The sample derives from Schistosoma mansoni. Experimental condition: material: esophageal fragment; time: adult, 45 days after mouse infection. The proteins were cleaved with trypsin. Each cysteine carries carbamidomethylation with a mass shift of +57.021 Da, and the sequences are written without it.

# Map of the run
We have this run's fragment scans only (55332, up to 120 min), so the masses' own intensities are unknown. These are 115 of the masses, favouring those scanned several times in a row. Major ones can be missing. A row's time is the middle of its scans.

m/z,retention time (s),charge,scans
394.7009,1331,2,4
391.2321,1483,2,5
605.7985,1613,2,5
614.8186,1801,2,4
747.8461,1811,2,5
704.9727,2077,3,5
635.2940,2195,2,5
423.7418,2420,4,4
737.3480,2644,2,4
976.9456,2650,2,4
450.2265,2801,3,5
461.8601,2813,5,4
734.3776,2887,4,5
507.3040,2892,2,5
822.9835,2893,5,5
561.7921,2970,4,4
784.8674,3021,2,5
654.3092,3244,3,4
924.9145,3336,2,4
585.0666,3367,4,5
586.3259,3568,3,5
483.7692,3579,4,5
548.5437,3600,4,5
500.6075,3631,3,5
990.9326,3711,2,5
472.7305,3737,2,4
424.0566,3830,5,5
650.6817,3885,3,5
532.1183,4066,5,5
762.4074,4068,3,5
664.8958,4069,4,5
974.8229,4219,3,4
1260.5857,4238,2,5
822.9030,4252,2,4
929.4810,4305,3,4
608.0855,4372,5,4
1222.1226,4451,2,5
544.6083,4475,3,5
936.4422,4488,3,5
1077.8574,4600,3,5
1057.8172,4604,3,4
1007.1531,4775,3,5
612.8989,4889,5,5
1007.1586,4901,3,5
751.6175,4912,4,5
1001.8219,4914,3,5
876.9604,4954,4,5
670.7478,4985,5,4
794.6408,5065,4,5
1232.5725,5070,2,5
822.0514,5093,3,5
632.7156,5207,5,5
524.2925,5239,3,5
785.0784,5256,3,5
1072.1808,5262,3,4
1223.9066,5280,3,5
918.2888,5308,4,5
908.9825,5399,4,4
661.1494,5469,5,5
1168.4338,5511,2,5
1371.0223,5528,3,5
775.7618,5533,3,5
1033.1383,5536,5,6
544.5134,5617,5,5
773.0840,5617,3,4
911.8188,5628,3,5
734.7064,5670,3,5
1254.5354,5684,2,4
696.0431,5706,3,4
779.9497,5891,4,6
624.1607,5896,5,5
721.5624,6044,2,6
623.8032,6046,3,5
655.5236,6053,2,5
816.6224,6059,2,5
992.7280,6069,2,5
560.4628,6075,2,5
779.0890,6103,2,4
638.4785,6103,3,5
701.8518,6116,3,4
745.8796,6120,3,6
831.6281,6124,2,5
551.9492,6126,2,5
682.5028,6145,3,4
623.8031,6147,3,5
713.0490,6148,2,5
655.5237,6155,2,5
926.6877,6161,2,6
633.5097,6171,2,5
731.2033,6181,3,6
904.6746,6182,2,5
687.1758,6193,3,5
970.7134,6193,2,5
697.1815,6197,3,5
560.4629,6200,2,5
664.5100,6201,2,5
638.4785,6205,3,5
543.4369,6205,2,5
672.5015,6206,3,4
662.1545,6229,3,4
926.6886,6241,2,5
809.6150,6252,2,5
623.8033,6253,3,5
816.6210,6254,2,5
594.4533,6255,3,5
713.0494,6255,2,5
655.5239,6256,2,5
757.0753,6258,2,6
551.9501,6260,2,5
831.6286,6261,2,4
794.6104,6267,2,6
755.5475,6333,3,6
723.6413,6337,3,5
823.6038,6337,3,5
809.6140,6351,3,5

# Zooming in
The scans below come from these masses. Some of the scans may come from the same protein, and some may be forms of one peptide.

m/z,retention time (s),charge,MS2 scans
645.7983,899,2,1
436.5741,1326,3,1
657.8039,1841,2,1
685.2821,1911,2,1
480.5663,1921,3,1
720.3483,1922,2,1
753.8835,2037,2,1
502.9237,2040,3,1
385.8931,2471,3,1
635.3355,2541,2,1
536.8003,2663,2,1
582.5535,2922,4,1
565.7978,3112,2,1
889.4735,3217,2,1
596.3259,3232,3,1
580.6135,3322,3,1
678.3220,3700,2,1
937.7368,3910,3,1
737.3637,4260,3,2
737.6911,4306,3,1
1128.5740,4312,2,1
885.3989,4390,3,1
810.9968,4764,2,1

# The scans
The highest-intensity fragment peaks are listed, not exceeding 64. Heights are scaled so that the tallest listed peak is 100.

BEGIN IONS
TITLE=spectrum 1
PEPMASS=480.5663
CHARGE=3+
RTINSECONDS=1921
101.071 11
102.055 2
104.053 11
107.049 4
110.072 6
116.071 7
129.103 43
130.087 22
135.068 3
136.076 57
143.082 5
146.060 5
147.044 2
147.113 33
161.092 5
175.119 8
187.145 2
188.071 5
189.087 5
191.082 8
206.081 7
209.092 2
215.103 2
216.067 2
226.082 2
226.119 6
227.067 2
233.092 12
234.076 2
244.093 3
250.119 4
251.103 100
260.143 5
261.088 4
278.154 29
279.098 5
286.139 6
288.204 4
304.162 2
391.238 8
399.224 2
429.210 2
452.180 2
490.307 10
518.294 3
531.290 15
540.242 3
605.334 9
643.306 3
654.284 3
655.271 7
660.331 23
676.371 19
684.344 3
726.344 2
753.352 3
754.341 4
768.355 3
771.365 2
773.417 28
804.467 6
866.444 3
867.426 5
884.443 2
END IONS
Assignments:
147.113 y1 +K
278.154 y2 +M
391.238 y3 +I
490.307 y4 +V
605.334 y5 +D
676.371 y6 +A
804.467 y7 +K
279.098 b2 +DY
129.103 y1-H2O
130.087 y1-NH3
260.143 y2-H2O
261.088 b2-H2O
251.103 a2
215.103 internal-DV
244.093 internal-QD
286.139 internal-ADV
399.224 internal-ADVI
429.210 internal-DNKA
101.071 imm. Q
104.053 imm. M
136.076 imm. Y
Top candidate: DYQDNKADVIMK
How sure: high, 99%
Source protein: Eukaryotic translation initiation factor 4C (G4VMA1)

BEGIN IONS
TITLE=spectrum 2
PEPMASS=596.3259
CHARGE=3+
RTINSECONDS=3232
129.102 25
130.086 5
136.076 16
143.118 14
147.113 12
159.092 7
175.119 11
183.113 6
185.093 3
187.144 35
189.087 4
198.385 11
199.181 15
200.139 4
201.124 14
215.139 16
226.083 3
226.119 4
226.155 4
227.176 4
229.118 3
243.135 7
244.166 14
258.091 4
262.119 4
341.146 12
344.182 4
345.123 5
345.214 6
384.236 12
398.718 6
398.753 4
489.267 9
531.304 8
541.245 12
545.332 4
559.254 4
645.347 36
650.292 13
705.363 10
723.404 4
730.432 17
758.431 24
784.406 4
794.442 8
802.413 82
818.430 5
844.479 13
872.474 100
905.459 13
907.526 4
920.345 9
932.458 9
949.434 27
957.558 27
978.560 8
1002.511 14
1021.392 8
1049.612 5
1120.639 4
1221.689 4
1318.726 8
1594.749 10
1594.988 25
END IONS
Assignments:
147.113 y1 +K
244.166 y2 +P
345.214 y3 +T
545.332 y5 +SI
705.363 y6 +C
802.413 y7 +P
384.236 b3 +RVQ
531.304 b4 +F
645.347 b5 +N
758.431 b6 +L
872.474 b7 +N
129.102 y1-H2O
130.086 y1-NH3
226.155 y2-H2O
344.182 y6-H2O^2
784.406 y7-H2O
730.432 a6
844.479 a7
345.123 internal-PCS
559.254 internal-PCSIT
Top candidate: RVQFNLNIPCSITPK
How sure: high, 99%
Source protein: Calpain catalytic domain-containing protein (A0A5K4F2L7)
Probable co-eluting peptide: TITLEVEPSDTIENVK, charge 3, m/z 596.65; its peaks: b2 215.139, y4 489.267, y7 818.430, y8 905.459, y9 1002.511

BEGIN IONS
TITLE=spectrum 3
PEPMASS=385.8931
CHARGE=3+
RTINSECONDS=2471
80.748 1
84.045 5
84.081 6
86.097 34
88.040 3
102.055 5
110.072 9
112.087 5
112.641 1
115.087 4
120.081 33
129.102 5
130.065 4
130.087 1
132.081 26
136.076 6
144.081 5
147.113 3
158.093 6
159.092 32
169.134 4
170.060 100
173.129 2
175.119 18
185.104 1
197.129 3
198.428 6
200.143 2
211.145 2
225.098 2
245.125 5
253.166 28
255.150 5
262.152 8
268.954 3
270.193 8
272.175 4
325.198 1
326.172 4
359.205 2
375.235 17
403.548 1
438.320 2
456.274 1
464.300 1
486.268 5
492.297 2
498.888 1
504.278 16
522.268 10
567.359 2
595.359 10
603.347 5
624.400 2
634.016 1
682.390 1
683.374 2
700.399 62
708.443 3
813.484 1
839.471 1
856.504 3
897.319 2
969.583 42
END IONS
Assignments:
175.119 y1 +R
262.152 y2 +S
375.235 y3 +L
504.278 y4 +E
603.347 y5 +V
700.399 y6 +P
856.504 y7 +R
969.583 y8 +L
456.274 b3 +WLR
158.093 y1-NH3
245.125 y2-NH3
486.268 y4-H2O
682.390 y6-H2O
683.374 y6-NH3
839.471 y7-NH3
272.175 a2
169.134 internal-PV-CO
197.129 internal-PV
270.193 internal-LR
326.172 internal-PVE
84.045 imm. E-H2O
86.097 imm. L/I
102.055 imm. E
112.087 imm. R-NH3
159.092 imm. W
Top candidate: WLRPVELSR
How sure: high, 99%
Source protein: Family C2 unassigned peptidase (C02 family) (A0A3Q0KBN6)

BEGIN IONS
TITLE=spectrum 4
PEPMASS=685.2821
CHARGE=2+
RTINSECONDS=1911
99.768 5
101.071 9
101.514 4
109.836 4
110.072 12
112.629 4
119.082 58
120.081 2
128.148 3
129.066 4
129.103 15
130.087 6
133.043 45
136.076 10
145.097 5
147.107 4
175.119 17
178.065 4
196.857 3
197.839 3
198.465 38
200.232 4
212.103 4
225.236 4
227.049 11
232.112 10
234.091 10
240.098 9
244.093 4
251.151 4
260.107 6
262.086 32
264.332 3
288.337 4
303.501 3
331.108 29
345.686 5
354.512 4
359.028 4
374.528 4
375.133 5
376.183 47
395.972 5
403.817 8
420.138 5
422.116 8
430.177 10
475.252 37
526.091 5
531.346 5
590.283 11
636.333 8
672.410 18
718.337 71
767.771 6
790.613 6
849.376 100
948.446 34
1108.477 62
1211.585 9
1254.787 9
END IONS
Assignments:
376.183 y4
475.252 y5 +V
590.283 y6 +D
718.337 y8 +GA
849.376 y9 +M
948.446 y10 +V
1108.477 y11 +C
262.086 b2 +TC
422.116 b3 +C
129.103 y1-H2O
130.087 y1-NH3
234.091 a2
101.071 internal-GA-CO
129.066 internal-GA
232.112 internal-CV-CO
244.093 internal-GAD
260.107 internal-CV
375.133 internal-MGAD
420.138 internal-CCV
133.043 imm. C(cam)
Top candidate: TCCVMGADVGGDK
How sure: high, 99%
Source protein: Calpain catalytic domain-containing protein (A0A5K4F2L7)

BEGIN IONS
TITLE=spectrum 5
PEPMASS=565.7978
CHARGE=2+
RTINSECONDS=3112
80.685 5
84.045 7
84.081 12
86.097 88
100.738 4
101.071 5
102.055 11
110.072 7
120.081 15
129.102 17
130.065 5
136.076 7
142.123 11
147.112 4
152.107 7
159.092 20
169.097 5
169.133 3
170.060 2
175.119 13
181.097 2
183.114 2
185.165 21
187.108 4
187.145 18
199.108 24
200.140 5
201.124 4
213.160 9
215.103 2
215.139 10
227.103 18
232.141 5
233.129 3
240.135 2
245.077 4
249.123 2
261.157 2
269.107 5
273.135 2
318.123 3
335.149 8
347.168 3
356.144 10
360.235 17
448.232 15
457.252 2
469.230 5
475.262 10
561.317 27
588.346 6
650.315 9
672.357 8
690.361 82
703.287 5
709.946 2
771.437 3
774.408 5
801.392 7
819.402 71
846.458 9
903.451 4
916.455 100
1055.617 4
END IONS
Assignments:
175.119 y1 +R
335.149 y2 +C
448.232 y3 +L
561.317 y4 +L
690.361 y5 +E
819.402 y6 +E
916.455 y7 +P
215.139 b2 +LT
318.123 y2-NH3
801.392 y6-H2O
187.145 a2
181.097 internal-TP-H2O
199.108 internal-TP
227.103 internal-PE
356.144 internal-PEE
469.230 internal-PEEL
84.045 imm. E-H2O
86.097 imm. L/I
102.055 imm. E
Top candidate: LTPEELLCR
How sure: high, 99%
Source protein: Calpain catalytic domain-containing protein (A0A5K4F2L7)

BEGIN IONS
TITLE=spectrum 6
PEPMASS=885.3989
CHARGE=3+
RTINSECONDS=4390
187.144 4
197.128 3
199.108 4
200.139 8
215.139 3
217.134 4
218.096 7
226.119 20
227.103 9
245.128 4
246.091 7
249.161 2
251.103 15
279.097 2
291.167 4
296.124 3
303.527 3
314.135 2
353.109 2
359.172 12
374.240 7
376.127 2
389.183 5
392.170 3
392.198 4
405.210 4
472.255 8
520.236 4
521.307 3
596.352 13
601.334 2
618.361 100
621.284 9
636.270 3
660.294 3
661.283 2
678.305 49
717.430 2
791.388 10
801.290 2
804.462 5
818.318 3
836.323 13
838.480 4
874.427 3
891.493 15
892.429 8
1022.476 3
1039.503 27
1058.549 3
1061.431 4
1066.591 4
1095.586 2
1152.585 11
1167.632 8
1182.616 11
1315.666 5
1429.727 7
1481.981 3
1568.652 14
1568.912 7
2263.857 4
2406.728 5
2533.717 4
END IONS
Assignments:
291.167 y3 +SGK
405.210 y4 +N
520.236 y5 +D
621.284 y6 +T
678.305 y7 +G
791.388 y8 +I
892.429 y9 +T
1039.503 y10 +F
1152.585 y11 +L
1315.666 y12 +Y
279.097 b2 +DY
660.294 y7-H2O
661.283 y7-NH3
874.427 y9-H2O
1022.476 y10-NH3
251.103 a2
296.124 internal-PES-H2O
314.135 internal-PES
376.127 internal-CTN
389.183 internal-PQY
Top candidate: DYPESFCTNPQYLFTIGTDNSGK
How sure: high, 99%
Source protein: Calpain catalytic domain-containing protein (A0A5K4F2L7)
Probable co-eluting peptide: NMSGYYTLEIGNESGFSSVPFNLK, charge 3, m/z 885.42; its peaks: b2 246.091, y3 374.240, y4 521.307, y5 618.361, y6 717.430, y7 804.462, y8 891.493, y10 1095.586, y11 1182.616

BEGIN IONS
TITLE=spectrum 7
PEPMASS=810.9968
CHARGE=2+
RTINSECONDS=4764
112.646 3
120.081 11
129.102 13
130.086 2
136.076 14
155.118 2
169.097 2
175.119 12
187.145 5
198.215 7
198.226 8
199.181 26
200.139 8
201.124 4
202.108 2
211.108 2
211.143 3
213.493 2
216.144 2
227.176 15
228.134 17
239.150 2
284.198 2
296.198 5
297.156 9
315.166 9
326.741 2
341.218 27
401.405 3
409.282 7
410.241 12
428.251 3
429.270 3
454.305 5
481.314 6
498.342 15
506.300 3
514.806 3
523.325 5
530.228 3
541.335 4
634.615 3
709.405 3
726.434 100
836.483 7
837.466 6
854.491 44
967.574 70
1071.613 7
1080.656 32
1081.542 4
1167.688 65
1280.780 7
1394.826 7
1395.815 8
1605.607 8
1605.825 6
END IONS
Assignments:
175.119 y1 +R
498.342 y4 +PLL
726.434 y6 +PM
854.491 y7 +Q
967.574 y8 +L
1080.656 y9 +L
1167.688 y10 +S
1280.780 y11 +L
1394.826 y12 +N
227.176 b2 +LI
341.218 b3 +N
454.305 b4 +L
541.335 b5 +S
481.314 y4-NH3
709.405 y6-NH3
837.466 y7-NH3
523.325 b5-H2O
199.181 a2
200.139 internal-IN-CO
201.124 internal-LS
211.143 internal-PL
228.134 internal-IN
297.156 internal-NLS-H2O
315.166 internal-NLS
428.251 internal-INLS
Top candidate: LINLSLLQPMPLLR
How sure: high, 99%
Source protein: Sec31-related protein (A0A3Q0KVF0)

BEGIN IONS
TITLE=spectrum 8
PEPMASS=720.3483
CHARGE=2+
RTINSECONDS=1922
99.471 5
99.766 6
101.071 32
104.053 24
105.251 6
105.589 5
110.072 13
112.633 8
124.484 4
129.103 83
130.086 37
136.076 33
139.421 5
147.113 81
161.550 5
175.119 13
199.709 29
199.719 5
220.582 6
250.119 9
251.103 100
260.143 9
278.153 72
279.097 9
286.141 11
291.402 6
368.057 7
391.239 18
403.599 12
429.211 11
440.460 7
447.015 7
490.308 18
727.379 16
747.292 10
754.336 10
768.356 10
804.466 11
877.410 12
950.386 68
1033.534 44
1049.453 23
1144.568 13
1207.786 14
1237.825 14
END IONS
Same neutral mass as scan 1, in a different charge state and at about the same time. Recurring here: scan 1's b2, y1, y2, y3, y4 and y7.
Assignments:
147.113 y1 +K
278.153 y2 +M
391.239 y3 +I
490.308 y4 +V
804.466 y7 +KAD
1033.534 y9 +DN
279.097 b2 +DY
950.386 b8
1049.453 b9 +V
129.103 y1-H2O
130.086 y1-NH3
260.143 y2-H2O
1144.568 y10-NH3
747.292 b6-NH3
251.103 a2
286.141 internal-ADV
429.211 internal-DNKA
101.071 imm. Q
104.053 imm. M
136.076 imm. Y
Top candidate: DYQDNKADVIMK
How sure: high, 99%
Source protein: Eukaryotic translation initiation factor 4C (G4VMA1)

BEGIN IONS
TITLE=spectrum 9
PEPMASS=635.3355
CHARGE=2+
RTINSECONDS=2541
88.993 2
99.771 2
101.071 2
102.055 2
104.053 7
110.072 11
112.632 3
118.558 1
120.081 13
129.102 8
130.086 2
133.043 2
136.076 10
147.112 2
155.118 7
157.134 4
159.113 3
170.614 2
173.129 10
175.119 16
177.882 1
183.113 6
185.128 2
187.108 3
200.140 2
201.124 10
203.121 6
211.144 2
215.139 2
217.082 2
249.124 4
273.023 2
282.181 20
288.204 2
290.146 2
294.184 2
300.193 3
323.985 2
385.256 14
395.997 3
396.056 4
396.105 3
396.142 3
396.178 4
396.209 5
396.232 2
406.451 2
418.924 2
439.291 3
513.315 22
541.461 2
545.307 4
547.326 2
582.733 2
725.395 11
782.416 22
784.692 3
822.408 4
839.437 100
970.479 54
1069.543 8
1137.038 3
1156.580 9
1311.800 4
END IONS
Assignments:
175.119 y1 +R
288.204 y2 +I
385.256 y3 +P
513.315 y4 +Q
725.395 y6 +PD
782.416 y7 +G
839.437 y8 +G
970.479 y9 +M
1069.543 y10 +V
1156.580 y11 +S
201.124 b2 +IS
300.193 b3 +V
822.408 y8-NH3
183.113 b2-H2O
282.181 b3-H2O
173.129 a2
159.113 internal-SV-CO
187.108 internal-SV
211.144 internal-PI
101.071 imm. Q
104.053 imm. M
Top candidate: ISVMGGPDQPIR
How sure: high, 99%
Source protein: Family C2 unassigned peptidase (C02 family) (A0A3Q0KBN6)

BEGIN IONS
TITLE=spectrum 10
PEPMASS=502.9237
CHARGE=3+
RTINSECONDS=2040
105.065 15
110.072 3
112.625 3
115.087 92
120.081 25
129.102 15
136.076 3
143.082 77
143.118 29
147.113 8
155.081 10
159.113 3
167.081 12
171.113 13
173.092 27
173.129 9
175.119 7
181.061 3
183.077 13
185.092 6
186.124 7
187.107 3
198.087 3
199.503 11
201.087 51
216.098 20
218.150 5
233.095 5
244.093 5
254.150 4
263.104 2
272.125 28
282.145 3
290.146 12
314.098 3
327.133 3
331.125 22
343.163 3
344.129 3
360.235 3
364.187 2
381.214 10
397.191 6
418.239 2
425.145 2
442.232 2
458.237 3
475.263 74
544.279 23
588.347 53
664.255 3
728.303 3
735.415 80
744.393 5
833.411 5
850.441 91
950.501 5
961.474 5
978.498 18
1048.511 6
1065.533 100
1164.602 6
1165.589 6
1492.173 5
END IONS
Assignments:
290.146 y2 +RD
418.239 y3 +K
475.263 y4 +G
588.347 y5 +I
735.415 y6 +F
850.441 y7 +D
978.498 y8 +Q
1065.533 y9 +S
1164.602 y10 +V
143.082 b2 +AA
272.125 b3 +E
343.163 b4 +A
442.232 b5 +V
458.237 y4-NH3
833.411 y7-NH3
961.474 y8-NH3
1048.511 y9-NH3
115.087 a2
143.118 internal-AV-CO
159.113 internal-VS-CO
171.113 internal-AV
173.092 internal-AE-CO
183.077 internal-AE-H2O
186.124 internal-GK
187.107 internal-VS
198.087 internal-SQ-H2O
201.087 internal-AE
216.098 internal-SQ
244.093 internal-QD
263.104 internal-DF
331.125 internal-SQD
120.081 imm. F
Top candidate: AAEAVSQDFIGKRD
How sure: high, 99%
Source protein: Receptor expression-enhancing protein (A0A3Q0KJR0)

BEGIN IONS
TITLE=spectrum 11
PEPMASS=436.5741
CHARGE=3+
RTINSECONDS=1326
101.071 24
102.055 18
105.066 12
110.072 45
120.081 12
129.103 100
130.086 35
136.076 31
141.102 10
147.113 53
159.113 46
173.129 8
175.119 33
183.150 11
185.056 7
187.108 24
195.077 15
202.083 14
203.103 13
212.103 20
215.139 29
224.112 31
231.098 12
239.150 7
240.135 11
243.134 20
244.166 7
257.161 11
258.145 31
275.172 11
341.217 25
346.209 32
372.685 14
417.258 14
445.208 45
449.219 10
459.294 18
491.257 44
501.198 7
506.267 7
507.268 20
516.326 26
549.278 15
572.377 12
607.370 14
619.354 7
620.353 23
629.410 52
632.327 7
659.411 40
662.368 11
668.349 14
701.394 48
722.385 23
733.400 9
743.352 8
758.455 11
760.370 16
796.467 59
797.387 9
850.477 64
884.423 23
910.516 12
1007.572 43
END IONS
Assignments:
147.113 y1 +K
275.172 y2 +Q
346.209 y3 +A
459.294 y4 +I
572.377 y5 +I
659.411 y6 +S
796.467 y7 +H
910.516 y8 +N
1007.572 y9 +P
187.108 b2 +VS
129.103 y1-H2O
130.086 y1-NH3
257.161 y2-H2O
258.145 y2-NH3
159.113 a2
549.278 internal-PNHSI
662.368 internal-PNHSII
101.071 imm. Q
110.072 imm. H
Top candidate: VSNPNHSIIAQK
How sure: high, 99%
Source protein: 4'-phosphopantetheine phosphatase (G4VQ30)

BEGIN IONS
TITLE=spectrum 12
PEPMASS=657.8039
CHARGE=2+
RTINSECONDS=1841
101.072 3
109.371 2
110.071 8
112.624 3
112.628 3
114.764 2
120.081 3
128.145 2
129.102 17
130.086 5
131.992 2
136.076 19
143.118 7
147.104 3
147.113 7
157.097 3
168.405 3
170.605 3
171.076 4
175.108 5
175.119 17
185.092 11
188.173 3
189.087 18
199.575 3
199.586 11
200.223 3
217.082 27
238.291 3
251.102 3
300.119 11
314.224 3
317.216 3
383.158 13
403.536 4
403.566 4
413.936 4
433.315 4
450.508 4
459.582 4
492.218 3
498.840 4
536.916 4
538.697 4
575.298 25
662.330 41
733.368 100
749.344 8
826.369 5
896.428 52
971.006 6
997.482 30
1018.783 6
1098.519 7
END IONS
Assignments:
175.119 y1 +R
575.298 y5
662.330 y6 +S
733.368 y7 +A
896.428 y8 +Y
997.482 y9 +T
1098.519 y10 +T
217.082 b2 +SE
300.119 b3-H2O
189.087 a2
157.097 internal-SP-CO
185.092 internal-SP
136.076 imm. Y
Top candidate: SETTYASPTAMR
How sure: high, 99%
Source protein: Calpain catalytic domain-containing protein (A0A5K4F2L7)

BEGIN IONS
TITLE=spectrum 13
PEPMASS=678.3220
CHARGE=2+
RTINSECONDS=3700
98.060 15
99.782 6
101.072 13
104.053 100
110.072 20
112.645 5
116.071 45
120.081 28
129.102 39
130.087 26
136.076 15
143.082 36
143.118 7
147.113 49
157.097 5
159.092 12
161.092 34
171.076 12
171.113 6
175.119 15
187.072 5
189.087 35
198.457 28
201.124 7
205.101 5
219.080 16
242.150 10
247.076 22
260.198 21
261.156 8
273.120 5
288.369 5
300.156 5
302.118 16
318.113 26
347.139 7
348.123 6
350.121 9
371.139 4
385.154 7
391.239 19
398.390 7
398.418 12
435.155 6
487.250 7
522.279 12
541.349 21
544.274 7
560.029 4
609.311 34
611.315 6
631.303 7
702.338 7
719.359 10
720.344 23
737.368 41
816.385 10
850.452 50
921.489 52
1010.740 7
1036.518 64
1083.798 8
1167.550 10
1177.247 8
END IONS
Assignments:
147.113 y1 +K
260.198 y2 +L
391.239 y3 +M
522.279 y4 +M
609.311 y5 +S
737.368 y6 +Q
850.452 y7 +L
921.489 y8 +A
1036.518 y9 +D
1167.550 y10 +M
189.087 b2 +ST
435.155 b4 +MD
129.102 y1-H2O
130.087 y1-NH3
719.359 y6-H2O
720.344 y6-NH3
171.076 b2-H2O
302.118 b3-H2O
161.092 a2
187.072 internal-DA
219.080 internal-SM
242.150 internal-LQ
247.076 internal-MD
300.156 internal-DAL
318.113 internal-MDA
347.139 internal-QSM
348.123 internal-TMD
350.121 internal-SMM
101.072 imm. Q
104.053 imm. M
Top candidate: STMDALQSMMLK
How sure: high, 99%
Source protein: Calpain catalytic domain-containing protein (A0A5K4F2L7)

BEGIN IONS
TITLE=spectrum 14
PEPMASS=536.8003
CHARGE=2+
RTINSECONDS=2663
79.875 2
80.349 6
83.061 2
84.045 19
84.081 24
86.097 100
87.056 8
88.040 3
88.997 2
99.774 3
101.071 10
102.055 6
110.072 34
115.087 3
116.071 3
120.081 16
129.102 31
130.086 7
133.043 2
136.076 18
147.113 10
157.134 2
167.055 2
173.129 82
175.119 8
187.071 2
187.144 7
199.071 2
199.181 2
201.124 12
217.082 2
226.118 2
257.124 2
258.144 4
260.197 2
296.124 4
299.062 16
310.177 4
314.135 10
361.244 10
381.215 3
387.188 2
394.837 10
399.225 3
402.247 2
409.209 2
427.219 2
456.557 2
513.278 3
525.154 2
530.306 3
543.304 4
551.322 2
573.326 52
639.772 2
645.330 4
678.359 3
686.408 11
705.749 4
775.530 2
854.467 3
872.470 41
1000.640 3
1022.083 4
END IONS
Assignments:
147.113 y1 +K
260.197 y2 +I
361.244 y3 +T
573.326 y5 +PD
686.408 y6 +I
872.470 y8 +GE
201.124 b2 +SL
258.144 b3 +G
387.188 b4 +E
129.102 y1-H2O
130.086 y1-NH3
399.225 y7-H2O^2
854.467 y8-H2O
173.129 a2
187.071 internal-GE
199.071 internal-DT-H2O
217.082 internal-DT
296.124 internal-PDT-H2O
314.135 internal-PDT
427.219 internal-IPDT
84.045 imm. E-H2O
84.081 imm. K-NH3
86.097 imm. L/I
88.040 imm. D
102.055 imm. E
Top candidate: SLGEIPDTIK
How sure: high, 99%
Source protein: Eukaryotic translation initiation factor 4C (G4VMA1)

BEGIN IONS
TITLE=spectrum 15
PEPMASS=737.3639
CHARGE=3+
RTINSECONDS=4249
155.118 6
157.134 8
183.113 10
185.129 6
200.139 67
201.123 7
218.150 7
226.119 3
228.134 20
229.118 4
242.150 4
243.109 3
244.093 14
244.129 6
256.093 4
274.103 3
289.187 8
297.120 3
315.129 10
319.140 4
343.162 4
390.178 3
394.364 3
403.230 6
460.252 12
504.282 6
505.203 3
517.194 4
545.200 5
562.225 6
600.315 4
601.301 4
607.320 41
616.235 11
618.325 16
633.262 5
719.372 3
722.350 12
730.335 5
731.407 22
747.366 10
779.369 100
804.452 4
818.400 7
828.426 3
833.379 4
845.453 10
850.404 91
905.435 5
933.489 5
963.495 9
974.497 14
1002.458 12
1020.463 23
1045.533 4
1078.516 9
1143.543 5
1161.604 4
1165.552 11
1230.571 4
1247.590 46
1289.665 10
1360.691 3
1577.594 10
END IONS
Assignments:
218.150 y2 +AK
289.187 y3 +A
403.230 y4 +N
460.252 y5 +G
607.320 y6 +F
722.350 y7 +D
779.369 y8 +G
850.404 y9 +A
963.495 y10 +L
1078.516 y11 +D
1165.552 y12 +S
228.134 b2 +NI
343.162 b3 +D
618.325 b5 +KF
731.407 b6 +I
845.453 b7 +N
974.497 b8 +E
1045.533 b9 +A
1247.590 b11 +SD
201.123 y2-NH3
833.379 y9-NH3
600.315 b5-H2O
601.301 b5-NH3
828.426 b7-NH3
1230.571 b11-NH3
200.139 a2
157.134 internal-LA-CO
185.129 internal-LA
229.118 internal-ID
242.150 internal-LAG
243.109 internal-GNA
244.093 internal-NE
244.129 internal-DK
256.093 internal-ASD-H2O
274.103 internal-ASD
297.120 internal-NEA-H2O
315.129 internal-NEA
319.140 internal-FGN
390.178 internal-FGNA
504.282 internal-IDKF
Top candidate: NIDKFINEASDLAGDFGNAAK
How sure: high, 99%
Source protein: Receptor expression-enhancing protein (A0A3Q0KJR0)

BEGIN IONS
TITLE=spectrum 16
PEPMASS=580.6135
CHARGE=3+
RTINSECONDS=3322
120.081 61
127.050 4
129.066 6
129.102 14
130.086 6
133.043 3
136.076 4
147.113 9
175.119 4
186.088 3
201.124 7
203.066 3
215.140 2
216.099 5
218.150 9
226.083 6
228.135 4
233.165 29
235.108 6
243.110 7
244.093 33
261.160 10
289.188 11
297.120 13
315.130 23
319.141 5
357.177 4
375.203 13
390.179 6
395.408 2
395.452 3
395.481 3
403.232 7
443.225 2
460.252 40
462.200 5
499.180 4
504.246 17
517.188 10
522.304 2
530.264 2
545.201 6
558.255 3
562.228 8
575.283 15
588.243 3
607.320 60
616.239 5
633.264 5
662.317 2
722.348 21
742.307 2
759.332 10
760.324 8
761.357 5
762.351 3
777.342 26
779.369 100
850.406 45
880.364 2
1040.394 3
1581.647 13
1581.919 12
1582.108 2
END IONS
Against scan 15, the neutral mass is about 470.25 Da lighter. Shared peaks include that scan's y2, y3, y4, y5, y6, y7, y8 and y9. Moved by the same mass: that scan's b6 to 261.160 (b2 here), b7 to 375.203 (b3 here), b8 to 504.246 (b4 here), b9 to 575.283 (b5 here), b11 to 777.342 (b7 here).
Assignments:
147.113 y1 +K
218.150 y2 +A
289.188 y3 +A
403.232 y4 +N
460.252 y5 +G
607.320 y6 +F
722.348 y7 +D
779.369 y8 +G
850.406 y9 +A
261.160 b2 +FI
375.203 b3 +N
504.246 b4 +E
575.283 b5 +A
662.317 b6 +S
777.342 b7 +D
129.102 y1-H2O
130.086 y1-NH3
201.124 y2-NH3
443.225 y5-NH3
761.357 y8-H2O
558.255 b5-NH3
759.332 b7-H2O
233.165 a2
129.066 internal-AG
186.088 internal-NA
203.066 internal-SD
216.099 internal-NE-CO
226.083 internal-NE-H2O
228.135 internal-IN
243.110 internal-GNA
244.093 internal-NE
297.120 internal-NEA-H2O
315.130 internal-NEA
319.141 internal-FGN
357.177 internal-INE
390.179 internal-FGNA
120.081 imm. F
Top candidate: FINEASDLAGDFGNAAK
How sure: high, 99%
Source protein: Receptor expression-enhancing protein (A0A3Q0KJR0)

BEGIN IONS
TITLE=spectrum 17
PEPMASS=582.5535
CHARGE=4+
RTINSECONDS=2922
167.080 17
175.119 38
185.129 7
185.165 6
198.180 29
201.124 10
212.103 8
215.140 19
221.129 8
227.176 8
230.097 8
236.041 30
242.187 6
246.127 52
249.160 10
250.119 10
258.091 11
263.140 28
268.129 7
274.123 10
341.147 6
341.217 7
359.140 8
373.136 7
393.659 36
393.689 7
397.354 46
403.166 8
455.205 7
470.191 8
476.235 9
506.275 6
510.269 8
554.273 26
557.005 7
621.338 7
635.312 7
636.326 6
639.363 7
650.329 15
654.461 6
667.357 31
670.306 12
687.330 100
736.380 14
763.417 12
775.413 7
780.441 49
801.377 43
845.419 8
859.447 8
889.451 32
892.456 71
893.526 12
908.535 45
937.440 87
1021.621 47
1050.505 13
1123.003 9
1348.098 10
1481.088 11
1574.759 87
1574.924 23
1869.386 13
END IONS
Assignments:
476.235 y4
687.330 y6 +PN
801.377 y7 +N
242.187 b2 +LK
908.535 b8
1021.621 b9 +I
201.124 y2-NH3
670.306 y6-NH3
341.147 internal-PNE
359.140 internal-PCT
373.136 internal-NEE
455.205 internal-PGHY
470.191 internal-PNEE
554.273 internal-PGHYV
667.357 internal-PGHYVI
Top candidate: LKPGHYVIIPCTFNPNEEAK
How sure: fairly high, 90%
Source protein: Family C2 unassigned peptidase (C02 family) (A0A3Q0KBN6)

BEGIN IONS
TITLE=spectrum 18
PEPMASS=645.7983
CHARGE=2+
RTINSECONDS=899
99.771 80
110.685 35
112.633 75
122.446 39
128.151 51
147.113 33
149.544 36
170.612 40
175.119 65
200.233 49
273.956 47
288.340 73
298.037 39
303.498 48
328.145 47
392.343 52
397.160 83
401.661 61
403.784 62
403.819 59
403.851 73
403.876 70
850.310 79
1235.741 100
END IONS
Assignments: none
Top candidate: no peptide assigned

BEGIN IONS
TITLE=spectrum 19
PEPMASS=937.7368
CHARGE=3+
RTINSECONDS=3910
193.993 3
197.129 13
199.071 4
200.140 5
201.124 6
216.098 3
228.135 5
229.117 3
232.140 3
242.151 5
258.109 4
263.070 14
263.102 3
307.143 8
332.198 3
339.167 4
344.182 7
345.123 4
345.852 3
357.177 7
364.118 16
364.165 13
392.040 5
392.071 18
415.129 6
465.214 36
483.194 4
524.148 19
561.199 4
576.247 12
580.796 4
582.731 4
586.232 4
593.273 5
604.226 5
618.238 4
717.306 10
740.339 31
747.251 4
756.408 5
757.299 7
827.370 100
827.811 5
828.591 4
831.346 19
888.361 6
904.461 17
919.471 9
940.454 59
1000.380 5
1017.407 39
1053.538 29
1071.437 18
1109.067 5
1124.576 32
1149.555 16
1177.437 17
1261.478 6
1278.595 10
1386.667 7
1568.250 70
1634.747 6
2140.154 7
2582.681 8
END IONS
Assignments:
307.143 y2 +CK
364.165 y3 +G
465.214 y4 +T
593.273 y5 +Q
740.339 y6 +F
827.370 y7 +S
940.454 y8 +L
1053.538 y9 +L
1124.576 y10 +A
1386.667 y12 +DF
1634.747 y14 +TM[Oxidation]
197.129 b2 +VP
604.226 b5 +SCC
717.306 b6 +L
831.346 b7 +N
888.361 b8 +G
1017.407 b9 +E
1177.437 b10 +C
576.247 y5-NH3
1000.380 b9-NH3
1261.478 b11-NH3
200.140 internal-LN-CO
201.124 internal-LS
228.135 internal-LN
263.070 internal-M[Oxidation]D
263.102 internal-DF
332.198 internal-FAL
345.123 internal-PSC
364.118 internal-TM[Oxidation]D
524.148 internal-CTM[Oxidation]D
618.238 internal-PSCCL
Top candidate: VPSCCLNGECTM[Oxidation]DFALLSFQTGCK
How sure: high, 99%
Source protein: Tetraspanin (A0A3Q0KGQ8)

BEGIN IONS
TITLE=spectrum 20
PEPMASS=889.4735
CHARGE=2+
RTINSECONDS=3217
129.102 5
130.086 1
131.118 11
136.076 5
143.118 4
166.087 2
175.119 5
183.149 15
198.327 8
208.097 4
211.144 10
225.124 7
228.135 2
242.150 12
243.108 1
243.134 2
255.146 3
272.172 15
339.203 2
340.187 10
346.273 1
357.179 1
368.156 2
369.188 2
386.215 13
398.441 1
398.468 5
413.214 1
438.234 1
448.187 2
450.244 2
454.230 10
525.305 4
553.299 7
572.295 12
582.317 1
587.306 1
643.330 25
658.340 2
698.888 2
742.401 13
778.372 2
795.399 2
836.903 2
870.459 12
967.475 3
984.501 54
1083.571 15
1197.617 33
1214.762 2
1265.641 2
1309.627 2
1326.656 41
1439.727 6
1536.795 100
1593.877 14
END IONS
Assignments:
175.119 y1 +R
272.172 y2 +P
386.215 y3 +N
572.295 y4 +W
643.330 y5 +A
742.401 y6 +V
870.459 y7 +Q
984.501 y8 +N
1083.571 y9 +V
1197.617 y10 +N
1326.656 y11 +E
1536.795 y13 +PL
242.150 b2 +IQ
339.203 b3 +P
255.146 y2-NH3
369.188 y3-NH3
967.475 y8-NH3
1309.627 y11-NH3
225.124 b2-NH3
183.149 internal-PL-CO
211.144 internal-PL
228.135 internal-QV
243.108 internal-NQ
243.134 internal-LE
340.187 internal-PLE
357.179 internal-LEN
413.214 internal-NQVA
454.230 internal-PLEN
553.299 internal-PLENV
Top candidate: IQPLENVNQVAWNPR
How sure: high, 99%
Source protein: Sec31-related protein (A0A3Q0KVF0)

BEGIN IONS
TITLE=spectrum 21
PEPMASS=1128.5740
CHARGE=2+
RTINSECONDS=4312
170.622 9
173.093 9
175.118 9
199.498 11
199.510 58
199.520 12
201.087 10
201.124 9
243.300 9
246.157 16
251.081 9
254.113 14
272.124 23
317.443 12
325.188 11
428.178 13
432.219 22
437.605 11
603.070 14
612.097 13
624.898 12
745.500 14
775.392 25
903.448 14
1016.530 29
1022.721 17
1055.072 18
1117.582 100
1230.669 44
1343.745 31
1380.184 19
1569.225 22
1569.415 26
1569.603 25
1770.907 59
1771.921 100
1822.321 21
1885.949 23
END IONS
Assignments:
175.118 y1 +R
246.157 y2 +A
432.219 y4 +GE
775.392 y7 +TEL
903.448 y8 +Q
1016.530 y9 +L
1117.582 y10 +T
1230.669 y11 +L
1343.745 y12 +L
1770.907 y16
1885.949 y17 +D
201.087 b2 +EA
272.124 b3 +A
254.113 b3-H2O
173.093 a2
428.178 internal-PSNE
1771.921 y16 13C
Top candidate: EAAVDPSNELLTLQTELGEAR
How sure: high, 99%
Source protein: Homeobox protein cut-like (A0A3Q0KT61)

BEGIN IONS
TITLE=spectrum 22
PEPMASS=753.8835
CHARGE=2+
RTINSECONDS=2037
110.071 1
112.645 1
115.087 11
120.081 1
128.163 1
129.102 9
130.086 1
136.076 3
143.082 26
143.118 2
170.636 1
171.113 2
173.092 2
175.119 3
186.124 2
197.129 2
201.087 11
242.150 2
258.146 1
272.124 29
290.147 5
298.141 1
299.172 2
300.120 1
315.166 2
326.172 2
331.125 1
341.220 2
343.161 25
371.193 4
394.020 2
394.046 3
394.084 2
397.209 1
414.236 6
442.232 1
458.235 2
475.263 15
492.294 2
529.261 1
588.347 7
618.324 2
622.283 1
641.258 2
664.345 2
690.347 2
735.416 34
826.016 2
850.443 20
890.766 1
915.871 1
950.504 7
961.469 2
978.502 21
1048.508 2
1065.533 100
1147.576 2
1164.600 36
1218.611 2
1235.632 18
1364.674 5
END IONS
The same neutral mass as scan 10, at another charge and at about the same time. Shared peaks include scan 10's y2, y4, y5, y6, y7, y8, y9 and y10.
Assignments:
290.147 y2 +RD
475.263 y4 +GK
588.347 y5 +I
735.416 y6 +F
850.443 y7 +D
978.502 y8 +Q
1065.533 y9 +S
1164.600 y10 +V
1235.632 y11 +A
618.324 y11^2
1364.674 y12 +E
143.082 b2 +AA
272.124 b3 +E
343.161 b4 +A
442.232 b5 +V
529.261 b6 +S
458.235 y4-NH3
961.469 y8-NH3
1048.508 y9-NH3
1147.576 y10-NH3
1218.611 y11-NH3
115.087 a2
315.166 a4
414.236 a5
143.118 internal-AV-CO
171.113 internal-AV
173.092 internal-AE-CO
186.124 internal-GK
201.087 internal-AE
258.146 internal-AVS
331.125 internal-SQD
371.193 internal-AEAV
120.081 imm. F
Top candidate: AAEAVSQDFIGKRD
How sure: high, 99%
Source protein: Receptor expression-enhancing protein (A0A3Q0KJR0)

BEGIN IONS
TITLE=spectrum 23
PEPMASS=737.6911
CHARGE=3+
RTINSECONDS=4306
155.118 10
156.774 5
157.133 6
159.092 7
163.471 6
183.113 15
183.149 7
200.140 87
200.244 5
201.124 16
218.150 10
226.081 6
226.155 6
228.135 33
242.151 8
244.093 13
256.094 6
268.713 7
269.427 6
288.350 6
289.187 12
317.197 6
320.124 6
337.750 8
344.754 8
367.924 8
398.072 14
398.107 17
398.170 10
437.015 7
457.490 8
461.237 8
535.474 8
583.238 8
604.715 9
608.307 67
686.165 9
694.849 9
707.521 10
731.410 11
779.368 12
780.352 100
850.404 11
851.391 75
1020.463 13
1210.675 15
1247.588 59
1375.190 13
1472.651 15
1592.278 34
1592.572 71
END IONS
Against scan 15, this peptide measures about 0.98 Da heavier. Shared peaks include scan 15's b2, b6, b11, y2 and y3. Shifted by that mass: scan 15's y5 to 461.237, y6 to 608.307, y8 to 780.352, y9 to 851.391.
Assignments:
218.150 y2 +AK
289.187 y3 +A
461.237 y5 +GN[Deamidated]
608.307 y6 +F
780.352 y8 +GD
851.391 y9 +A
228.135 b2 +NI
731.410 b6
1247.588 b11
201.124 y2-NH3
200.140 a2
226.081 internal-NE-H2O
242.151 internal-LAG
244.093 internal-NE
320.124 internal-GDF
Top candidate: NIDKFINEASDLAGDFGN[Deamidated]AAK
How sure: fairly high, 90%
Source protein: Receptor expression-enhancing protein (A0A3Q0KJR0)

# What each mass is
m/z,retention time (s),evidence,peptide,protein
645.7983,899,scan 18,not assigned,-
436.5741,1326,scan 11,VSNPNHSIIAQK,4'-phosphopantetheine phosphatase (G4VQ30)
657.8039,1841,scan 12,SETTYASPTAMR,Calpain catalytic domain-containing protein (A0A5K4F2L7)
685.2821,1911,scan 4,TCCVMGADVGGDK,Calpain catalytic domain-containing protein (A0A5K4F2L7)
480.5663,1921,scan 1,DYQDNKADVIMK,Eukaryotic translation initiation factor 4C (G4VMA1)
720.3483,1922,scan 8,DYQDNKADVIMK,Eukaryotic translation initiation factor 4C (G4VMA1)
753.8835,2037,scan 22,AAEAVSQDFIGKRD,Receptor expression-enhancing protein (A0A3Q0KJR0)
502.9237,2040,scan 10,AAEAVSQDFIGKRD,Receptor expression-enhancing protein (A0A3Q0KJR0)
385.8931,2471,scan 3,WLRPVELSR,Family C2 unassigned peptidase (C02 family) (A0A3Q0KBN6)
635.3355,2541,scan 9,ISVMGGPDQPIR,Family C2 unassigned peptidase (C02 family) (A0A3Q0KBN6)
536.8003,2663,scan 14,SLGEIPDTIK,Eukaryotic translation initiation factor 4C (G4VMA1)
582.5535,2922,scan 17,LKPGHYVIIPCTFNPNEEAK,Family C2 unassigned peptidase (C02 family) (A0A3Q0KBN6)
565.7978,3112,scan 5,LTPEELLCR,Calpain catalytic domain-containing protein (A0A5K4F2L7)
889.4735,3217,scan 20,IQPLENVNQVAWNPR,Sec31-related protein (A0A3Q0KVF0)
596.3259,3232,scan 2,RVQFNLNIPCSITPK,Calpain catalytic domain-containing protein (A0A5K4F2L7)
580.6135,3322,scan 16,FINEASDLAGDFGNAAK,Receptor expression-enhancing protein (A0A3Q0KJR0)
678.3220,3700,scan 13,STMDALQSMMLK,Calpain catalytic domain-containing protein (A0A5K4F2L7)
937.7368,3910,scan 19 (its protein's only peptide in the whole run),VPSCCLNGECTM[Oxidation]DFALLSFQTGCK,Tetraspanin (A0A3Q0KGQ8) (rests on one peptide)
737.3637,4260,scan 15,NIDKFINEASDLAGDFGNAAK,Receptor expression-enhancing protein (A0A3Q0KJR0)
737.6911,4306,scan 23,NIDKFINEASDLAGDFGN[Deamidated]AAK,Receptor expression-enhancing protein (A0A3Q0KJR0)
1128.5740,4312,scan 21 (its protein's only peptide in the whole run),EAAVDPSNELLTLQTELGEAR,Homeobox protein cut-like (A0A3Q0KT61) (rests on one peptide)
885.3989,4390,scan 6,DYPESFCTNPQYLFTIGTDNSGK,Calpain catalytic domain-containing protein (A0A5K4F2L7)
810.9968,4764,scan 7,LINLSLLQPMPLLR,Sec31-related protein (A0A3Q0KVF0)

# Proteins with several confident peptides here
- Scans 1, 8 and 14: 2 peptides of Eukaryotic translation initiation factor 4C (G4VMA1). These scans cover residues 83-94 and 105-114 of its 186 residues.
- Scans 2, 4, 5, 6, 12 and 13: 6 peptides of Calpain catalytic domain-containing protein (A0A5K4F2L7). These scans cover residues 53-67, 116-127, 336-348, 481-503, 544-552 and 619-630 of its 803 residues.
- Scans 3, 9 and 17: 3 peptides of Family C2 unassigned peptidase (C02 family) (A0A3Q0KBN6). These scans cover residues 67-75, 478-497 and 519-530 of its 704 residues.
- Scans 7 and 20: 2 peptides of Sec31-related protein (A0A3Q0KVF0). These scans cover residues 224-238 and 595-608 of its 1806 residues.
- Scans 10, 15, 16, 22 and 23: 3 peptides of Receptor expression-enhancing protein (A0A3Q0KJR0). These scans cover residues 153-173 and 176-189 of its 189 residues.